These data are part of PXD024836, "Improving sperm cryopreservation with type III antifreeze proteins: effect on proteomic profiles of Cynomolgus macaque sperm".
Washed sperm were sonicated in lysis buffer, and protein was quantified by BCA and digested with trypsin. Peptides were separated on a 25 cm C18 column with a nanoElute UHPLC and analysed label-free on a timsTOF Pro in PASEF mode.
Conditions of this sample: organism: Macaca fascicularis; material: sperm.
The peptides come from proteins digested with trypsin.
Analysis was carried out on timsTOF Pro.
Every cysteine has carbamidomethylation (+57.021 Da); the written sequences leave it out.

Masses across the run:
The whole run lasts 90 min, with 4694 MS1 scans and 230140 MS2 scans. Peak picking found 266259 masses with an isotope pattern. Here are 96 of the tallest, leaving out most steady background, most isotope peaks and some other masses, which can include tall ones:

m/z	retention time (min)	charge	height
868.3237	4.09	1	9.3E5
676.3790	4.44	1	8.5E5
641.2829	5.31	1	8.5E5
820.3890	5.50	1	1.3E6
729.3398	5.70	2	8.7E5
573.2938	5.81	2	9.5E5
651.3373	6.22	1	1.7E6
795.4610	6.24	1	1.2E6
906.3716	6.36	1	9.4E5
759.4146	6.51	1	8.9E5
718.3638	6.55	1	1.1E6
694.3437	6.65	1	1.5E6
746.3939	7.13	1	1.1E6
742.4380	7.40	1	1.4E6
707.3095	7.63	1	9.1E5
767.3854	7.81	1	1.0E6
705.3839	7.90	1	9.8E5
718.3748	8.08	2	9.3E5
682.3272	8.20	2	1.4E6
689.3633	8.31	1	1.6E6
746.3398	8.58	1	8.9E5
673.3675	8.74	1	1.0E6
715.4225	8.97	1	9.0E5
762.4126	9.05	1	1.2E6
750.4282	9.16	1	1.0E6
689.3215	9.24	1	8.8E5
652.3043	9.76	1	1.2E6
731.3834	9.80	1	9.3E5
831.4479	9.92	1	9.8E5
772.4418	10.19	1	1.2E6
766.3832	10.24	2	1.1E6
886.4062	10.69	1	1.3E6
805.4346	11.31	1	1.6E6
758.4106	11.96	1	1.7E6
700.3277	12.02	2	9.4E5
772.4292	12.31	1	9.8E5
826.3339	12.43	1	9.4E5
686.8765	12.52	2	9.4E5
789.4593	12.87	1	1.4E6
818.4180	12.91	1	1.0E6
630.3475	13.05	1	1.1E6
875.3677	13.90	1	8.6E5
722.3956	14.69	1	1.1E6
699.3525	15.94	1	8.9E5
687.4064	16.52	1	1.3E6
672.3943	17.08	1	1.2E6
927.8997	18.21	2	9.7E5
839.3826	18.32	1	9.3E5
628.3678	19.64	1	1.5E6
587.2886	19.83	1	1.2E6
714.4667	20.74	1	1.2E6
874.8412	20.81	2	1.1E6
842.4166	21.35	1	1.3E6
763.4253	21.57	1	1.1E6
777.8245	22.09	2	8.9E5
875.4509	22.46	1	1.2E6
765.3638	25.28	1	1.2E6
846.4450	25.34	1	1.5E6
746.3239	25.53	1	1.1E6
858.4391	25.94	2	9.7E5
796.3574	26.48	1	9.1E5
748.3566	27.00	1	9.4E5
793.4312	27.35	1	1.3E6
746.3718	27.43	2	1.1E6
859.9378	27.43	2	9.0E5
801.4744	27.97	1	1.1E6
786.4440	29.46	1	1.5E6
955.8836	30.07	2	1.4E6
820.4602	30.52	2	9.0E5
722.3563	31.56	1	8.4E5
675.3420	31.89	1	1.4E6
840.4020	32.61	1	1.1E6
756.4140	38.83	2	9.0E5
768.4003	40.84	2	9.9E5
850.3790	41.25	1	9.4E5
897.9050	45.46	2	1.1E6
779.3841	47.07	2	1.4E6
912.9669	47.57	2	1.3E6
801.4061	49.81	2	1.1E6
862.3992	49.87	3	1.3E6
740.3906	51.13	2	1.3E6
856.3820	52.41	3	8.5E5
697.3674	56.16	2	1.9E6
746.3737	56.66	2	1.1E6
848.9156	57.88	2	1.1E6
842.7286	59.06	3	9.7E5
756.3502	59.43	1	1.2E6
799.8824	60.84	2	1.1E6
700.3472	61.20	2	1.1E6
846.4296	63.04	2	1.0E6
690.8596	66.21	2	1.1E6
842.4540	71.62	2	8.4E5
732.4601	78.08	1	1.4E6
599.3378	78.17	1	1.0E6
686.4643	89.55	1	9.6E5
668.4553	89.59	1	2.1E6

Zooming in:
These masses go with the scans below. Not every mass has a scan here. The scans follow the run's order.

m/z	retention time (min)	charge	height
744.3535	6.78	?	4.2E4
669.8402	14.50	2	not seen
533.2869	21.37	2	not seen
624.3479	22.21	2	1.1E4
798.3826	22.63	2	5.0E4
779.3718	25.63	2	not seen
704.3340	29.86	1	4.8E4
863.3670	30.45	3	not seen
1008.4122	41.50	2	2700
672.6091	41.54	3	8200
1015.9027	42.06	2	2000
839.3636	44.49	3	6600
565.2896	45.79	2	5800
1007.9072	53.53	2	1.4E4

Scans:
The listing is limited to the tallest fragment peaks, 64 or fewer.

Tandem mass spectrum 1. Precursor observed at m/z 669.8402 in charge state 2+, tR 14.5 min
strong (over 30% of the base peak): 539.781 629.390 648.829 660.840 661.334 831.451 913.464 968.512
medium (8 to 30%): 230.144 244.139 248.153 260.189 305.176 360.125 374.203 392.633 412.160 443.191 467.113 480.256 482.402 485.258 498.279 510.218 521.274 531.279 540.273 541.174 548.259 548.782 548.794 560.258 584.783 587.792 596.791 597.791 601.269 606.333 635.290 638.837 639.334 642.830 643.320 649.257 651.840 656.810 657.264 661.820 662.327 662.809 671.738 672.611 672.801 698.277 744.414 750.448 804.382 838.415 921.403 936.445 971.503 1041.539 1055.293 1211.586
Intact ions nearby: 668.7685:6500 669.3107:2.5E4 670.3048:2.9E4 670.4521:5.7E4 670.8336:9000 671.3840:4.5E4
Best match: ELQHSDKPVGTK
Posterior probability: 0.90
Could also be: none
Identified fragments:
  305.176 y3
  629.390 y6
  744.414 y7
  831.451 y8
  968.512 y9
  548.794 y10^2
  838.415 b7
  596.791 b11^2
  230.144 y2-H2O
  539.781 y10-H2O^2
  540.273 y10-NH3^2
  587.792 b11-H2O^2
  660.840 precursor-H2O^2
  661.334 precursor-NH3^2

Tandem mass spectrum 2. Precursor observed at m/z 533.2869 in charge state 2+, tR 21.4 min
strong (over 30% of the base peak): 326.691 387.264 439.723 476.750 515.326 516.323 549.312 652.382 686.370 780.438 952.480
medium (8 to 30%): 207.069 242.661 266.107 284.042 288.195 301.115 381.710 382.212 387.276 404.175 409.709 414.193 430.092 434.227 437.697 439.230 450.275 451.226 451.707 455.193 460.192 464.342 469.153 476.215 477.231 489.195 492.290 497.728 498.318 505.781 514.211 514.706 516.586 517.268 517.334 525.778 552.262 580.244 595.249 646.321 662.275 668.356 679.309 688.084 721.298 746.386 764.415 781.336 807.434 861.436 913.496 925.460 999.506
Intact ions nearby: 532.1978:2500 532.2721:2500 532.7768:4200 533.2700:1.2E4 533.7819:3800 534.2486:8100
Best match: LGDQHQLVR
Posterior probability: 0.98
Could also be: none
Identified fragments:
  387.264 y3
  515.326 y4
  652.382 y5
  326.691 y5^2
  780.438 y6
  952.480 y8
  476.750 y8^2
  414.193 b4
  679.309 b6
  382.212 y6-NH3^2
  439.230 y7-H2O^2
  439.723 y7-NH3^2
  662.275 b6-NH3

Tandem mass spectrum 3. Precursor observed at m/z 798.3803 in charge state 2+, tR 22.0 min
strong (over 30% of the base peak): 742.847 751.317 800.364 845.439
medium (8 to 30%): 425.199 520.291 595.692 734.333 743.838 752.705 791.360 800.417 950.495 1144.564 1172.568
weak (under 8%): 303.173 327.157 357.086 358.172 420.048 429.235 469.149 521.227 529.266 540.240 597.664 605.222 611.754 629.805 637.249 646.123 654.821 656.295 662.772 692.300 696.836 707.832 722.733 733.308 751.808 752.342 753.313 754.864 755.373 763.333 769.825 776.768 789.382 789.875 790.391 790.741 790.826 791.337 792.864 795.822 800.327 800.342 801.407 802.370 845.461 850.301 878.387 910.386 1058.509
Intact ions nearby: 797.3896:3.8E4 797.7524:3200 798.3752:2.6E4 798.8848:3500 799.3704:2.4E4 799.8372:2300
Best match: VTYRPLDPDNYDK
Posterior probability: 0.90
Could also be: none
Identified fragments:
  425.199 y3
  751.317 y6
  520.291 b4
  845.461 b7
  529.266 b9^2
  521.227 y4-H2O
  637.249 y5-NH3
  733.308 y6-H2O
  789.382 precursor-H2O^2
  789.875 precursor-NH3^2

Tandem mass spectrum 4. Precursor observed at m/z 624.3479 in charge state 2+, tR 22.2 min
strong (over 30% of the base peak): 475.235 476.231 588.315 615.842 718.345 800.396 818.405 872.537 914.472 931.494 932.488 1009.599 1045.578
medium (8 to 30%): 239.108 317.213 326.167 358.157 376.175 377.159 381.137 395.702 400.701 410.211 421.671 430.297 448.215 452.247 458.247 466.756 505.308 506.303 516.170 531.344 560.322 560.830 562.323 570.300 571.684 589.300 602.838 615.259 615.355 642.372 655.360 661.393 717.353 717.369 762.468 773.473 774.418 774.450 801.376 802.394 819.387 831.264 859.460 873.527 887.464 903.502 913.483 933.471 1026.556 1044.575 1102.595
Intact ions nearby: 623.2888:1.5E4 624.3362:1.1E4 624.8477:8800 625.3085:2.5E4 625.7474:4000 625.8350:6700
Best match: no peptide assigned

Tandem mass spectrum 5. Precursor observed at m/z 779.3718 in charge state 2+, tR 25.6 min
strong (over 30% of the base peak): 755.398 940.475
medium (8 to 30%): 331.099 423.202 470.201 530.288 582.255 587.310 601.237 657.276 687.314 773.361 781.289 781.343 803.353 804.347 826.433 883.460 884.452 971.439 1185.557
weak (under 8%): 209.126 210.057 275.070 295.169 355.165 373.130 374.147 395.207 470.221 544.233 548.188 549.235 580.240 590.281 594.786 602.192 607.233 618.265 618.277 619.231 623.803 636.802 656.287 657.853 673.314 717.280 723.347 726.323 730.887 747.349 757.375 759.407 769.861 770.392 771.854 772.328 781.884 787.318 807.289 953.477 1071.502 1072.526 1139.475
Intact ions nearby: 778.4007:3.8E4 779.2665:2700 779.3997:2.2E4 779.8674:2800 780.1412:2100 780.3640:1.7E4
Best match: ALGMNMGGAPAGPAGTGK
Posterior probability: 0.90
Could also be: none
Identified fragments:
  530.288 y6
  587.310 y7
  755.398 y9
  826.433 y10
  883.460 y11
  940.475 y12
  1071.502 y13
  1185.557 y14
  687.314 y16^2
  618.277 b6
  803.353 b9
  971.439 b11
  470.201 b5-NH3
  601.237 b6-NH3
  657.276 b7-H2O

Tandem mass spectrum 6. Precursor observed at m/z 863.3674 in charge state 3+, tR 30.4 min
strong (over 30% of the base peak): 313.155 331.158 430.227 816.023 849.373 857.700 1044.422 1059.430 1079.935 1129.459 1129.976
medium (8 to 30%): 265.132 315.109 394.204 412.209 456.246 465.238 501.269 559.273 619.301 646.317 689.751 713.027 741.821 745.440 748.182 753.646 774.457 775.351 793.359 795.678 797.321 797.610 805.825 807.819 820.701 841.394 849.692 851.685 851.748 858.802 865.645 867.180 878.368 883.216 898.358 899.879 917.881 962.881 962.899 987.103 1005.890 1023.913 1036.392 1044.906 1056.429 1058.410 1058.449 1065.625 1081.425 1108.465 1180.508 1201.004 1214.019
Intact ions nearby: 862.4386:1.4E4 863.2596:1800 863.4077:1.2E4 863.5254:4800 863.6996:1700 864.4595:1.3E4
Best match: GSSVVAYEGQSWHDYCFHCKK[+43.0058]
Posterior probability: 0.25
Could also be: GSSVVAYEGQSWHDYCFHCK[+43.0058]K [0.10]; something unlisted [0.65]
Identified fragments for the leading candidate:
  805.825 y11^2
  898.358 y13^2
  962.899 y14^2
  1044.422 y15^2
  1079.935 y16^2
  1129.459 y17^2
  331.158 b4
  430.227 b5
  501.269 b6
  793.359 b8
  797.321 y11-NH3^2
  1214.019 y19-NH3^2
  313.155 b4-H2O
  412.209 b5-H2O
  646.317 b7-H2O
  775.351 b8-H2O
  857.700 precursor-NH3^3

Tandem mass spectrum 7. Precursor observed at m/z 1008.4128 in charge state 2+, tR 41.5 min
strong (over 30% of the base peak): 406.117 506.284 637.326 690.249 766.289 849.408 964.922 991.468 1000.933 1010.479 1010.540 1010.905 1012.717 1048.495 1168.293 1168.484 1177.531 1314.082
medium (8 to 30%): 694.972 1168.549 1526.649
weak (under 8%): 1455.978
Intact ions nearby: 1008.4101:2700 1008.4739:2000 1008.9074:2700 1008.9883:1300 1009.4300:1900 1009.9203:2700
Best match: DSTWSMMEFEHEPHPR
Posterior probability: 0.90
Could also be: none
Identified fragments:
  506.284 y4
  1048.495 y8
  1177.531 y9
  1526.649 y12
  690.249 b6-H2O

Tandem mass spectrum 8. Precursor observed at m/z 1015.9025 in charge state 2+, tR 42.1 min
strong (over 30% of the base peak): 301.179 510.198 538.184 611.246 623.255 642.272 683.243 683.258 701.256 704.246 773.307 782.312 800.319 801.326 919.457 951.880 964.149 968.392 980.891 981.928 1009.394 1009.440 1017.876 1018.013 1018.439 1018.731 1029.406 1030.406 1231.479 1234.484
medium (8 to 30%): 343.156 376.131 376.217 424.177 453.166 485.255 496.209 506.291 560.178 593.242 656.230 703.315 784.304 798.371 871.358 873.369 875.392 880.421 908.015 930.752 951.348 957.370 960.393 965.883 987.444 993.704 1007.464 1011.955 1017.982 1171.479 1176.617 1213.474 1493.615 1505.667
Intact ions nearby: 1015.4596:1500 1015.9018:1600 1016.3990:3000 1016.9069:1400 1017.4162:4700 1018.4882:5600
Best match: ETFCYVAMNYEEEM[+15.9949]AK
Posterior probability: 0.90
Could also be: none
Identified fragments:
  623.255 y5
  1029.406 y8
  1231.479 y10
  1493.615 y12
  538.184 b4
  701.256 b5
  800.319 b6
  871.358 b7
  1213.474 y10-H2O
  683.243 b5-H2O
  782.312 b6-H2O
  510.198 a4
  801.326 b6 M+1
  1030.406 y8 M+1

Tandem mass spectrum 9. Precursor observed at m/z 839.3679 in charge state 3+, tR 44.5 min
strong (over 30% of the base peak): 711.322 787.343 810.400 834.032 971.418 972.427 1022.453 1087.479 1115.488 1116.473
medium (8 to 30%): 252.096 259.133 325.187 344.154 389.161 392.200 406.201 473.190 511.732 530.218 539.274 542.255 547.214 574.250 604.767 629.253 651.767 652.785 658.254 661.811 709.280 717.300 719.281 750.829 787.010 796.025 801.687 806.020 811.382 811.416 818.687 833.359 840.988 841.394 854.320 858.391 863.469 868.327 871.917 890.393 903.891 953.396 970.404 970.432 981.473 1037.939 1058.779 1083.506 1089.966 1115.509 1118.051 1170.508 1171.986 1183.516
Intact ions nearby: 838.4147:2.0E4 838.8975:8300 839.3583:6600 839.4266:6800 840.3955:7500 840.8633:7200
Best match: TGQGETYAVHEEMLCVGDFSTGK
Posterior probability: 0.90
Could also be: none
Identified fragments:
  539.274 y5
  711.322 y7
  810.400 y8
  970.432 y9
  1083.506 y10
  542.255 y10^2
  890.393 y16^2
  1022.453 y18^2
  1115.488 y20^2
  344.154 b4
  473.190 b5
  574.250 b6
  651.767 b12^2
  717.300 b13^2
  953.396 y9-NH3
  1170.508 y21-H2O^2
  719.281 b7-H2O
  833.359 precursor-H2O^3

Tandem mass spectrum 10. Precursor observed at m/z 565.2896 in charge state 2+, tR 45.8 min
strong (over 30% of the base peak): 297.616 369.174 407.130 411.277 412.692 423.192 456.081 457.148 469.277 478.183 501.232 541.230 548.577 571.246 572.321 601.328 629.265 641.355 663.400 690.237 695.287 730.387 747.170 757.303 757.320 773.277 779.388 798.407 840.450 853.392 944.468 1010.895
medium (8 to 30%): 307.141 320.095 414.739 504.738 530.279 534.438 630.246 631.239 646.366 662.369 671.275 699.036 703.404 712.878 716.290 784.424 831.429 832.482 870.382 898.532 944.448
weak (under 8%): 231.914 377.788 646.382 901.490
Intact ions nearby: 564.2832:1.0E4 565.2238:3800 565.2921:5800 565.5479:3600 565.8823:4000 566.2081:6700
Best match: STTGHGESILK
Posterior probability: 0.85
Could also be: something unlisted [0.15]
Identified fragments:
  646.366 y6
  840.450 y8
  541.230 b6
  757.303 b8
  870.382 b9
  572.321 y5-NH3

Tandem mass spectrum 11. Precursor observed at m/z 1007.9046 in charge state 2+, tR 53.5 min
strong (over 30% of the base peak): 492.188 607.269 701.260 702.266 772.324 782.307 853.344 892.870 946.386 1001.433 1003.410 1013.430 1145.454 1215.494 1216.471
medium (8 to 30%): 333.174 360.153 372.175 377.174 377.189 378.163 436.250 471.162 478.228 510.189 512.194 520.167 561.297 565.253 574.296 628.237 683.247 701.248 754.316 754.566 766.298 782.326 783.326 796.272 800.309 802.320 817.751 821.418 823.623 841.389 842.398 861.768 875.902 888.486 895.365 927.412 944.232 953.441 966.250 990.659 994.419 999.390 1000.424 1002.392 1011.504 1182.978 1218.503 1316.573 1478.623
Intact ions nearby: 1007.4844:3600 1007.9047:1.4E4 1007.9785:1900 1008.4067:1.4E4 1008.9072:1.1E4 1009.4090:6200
Compared with scan 8, the neutral mass is about 16.00 Da lighter. Shared peaks include that scan's b5 and b6. Shifted by that mass: scan 8's y5 to 607.269, y8 to 1013.430, y10 to 1215.494.
Best match: ETFCYVAMNYEEEMAK
Posterior probability: 0.90
Could also be: none
Identified fragments:
  478.228 y4
  607.269 y5
  1013.430 y8
  1215.494 y10
  892.870 y14^2
  378.163 b3
  701.260 b5
  800.309 b6
  1002.392 b8
  360.153 b3-H2O
  683.247 b5-H2O
  782.326 b6-H2O
  853.344 b7-H2O
  772.324 a6
  999.390 precursor-NH3^2
  471.162 internal FCY

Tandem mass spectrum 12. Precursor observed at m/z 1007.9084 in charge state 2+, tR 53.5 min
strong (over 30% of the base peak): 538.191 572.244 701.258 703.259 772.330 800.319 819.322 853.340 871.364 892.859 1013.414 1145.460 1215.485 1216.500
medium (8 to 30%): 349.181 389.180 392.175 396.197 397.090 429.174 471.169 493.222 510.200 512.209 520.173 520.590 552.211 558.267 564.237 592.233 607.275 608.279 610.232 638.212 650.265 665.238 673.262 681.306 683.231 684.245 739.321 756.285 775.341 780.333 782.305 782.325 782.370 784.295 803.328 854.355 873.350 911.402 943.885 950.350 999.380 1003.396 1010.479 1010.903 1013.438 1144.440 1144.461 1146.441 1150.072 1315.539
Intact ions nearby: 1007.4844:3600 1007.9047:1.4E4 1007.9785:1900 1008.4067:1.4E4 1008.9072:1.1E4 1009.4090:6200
Same precursor as scan 11 and at about the same time. The peaks in common include that scan's b5, b6, y5, y8, y10 and y14^2.
Best match: ETFCYVAMNYEEEMAK
Posterior probability: 0.99
Could also be: none
Identified fragments:
  349.181 y3
  607.275 y5
  1013.414 y8
  1144.461 y9
  1215.485 y10
  739.321 y12^2
  819.322 y13^2
  892.859 y14^2
  538.191 b4
  701.258 b5
  800.319 b6
  871.364 b7
  520.173 b4-H2O
  683.231 b5-H2O
  782.325 b6-H2O
  853.340 b7-H2O
  510.200 a4
  673.262 a5
  772.330 a6
  999.380 precursor-NH3^2

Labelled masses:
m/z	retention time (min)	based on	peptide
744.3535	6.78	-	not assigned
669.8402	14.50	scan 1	ELQHSDKPVGTK
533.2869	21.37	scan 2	LGDQHQLVR
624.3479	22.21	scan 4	not assigned
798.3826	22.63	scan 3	VTYRPLDPDNYDK
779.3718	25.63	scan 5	ALGMNMGGAPAGPAGTGK
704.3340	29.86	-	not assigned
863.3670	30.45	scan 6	GSSVVAYEGQSWHDYCFHCKK[+43.0058] (only a guess)
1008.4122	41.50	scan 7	DSTWSMMEFEHEPHPR
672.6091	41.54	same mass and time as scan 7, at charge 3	DSTWSMMEFEHEPHPR
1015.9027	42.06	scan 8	ETFCYVAMNYEEEM[+15.9949]AK
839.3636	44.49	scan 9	TGQGETYAVHEEMLCVGDFSTGK
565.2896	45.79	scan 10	STTGHGESILK
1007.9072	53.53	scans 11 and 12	ETFCYVAMNYEEEMAK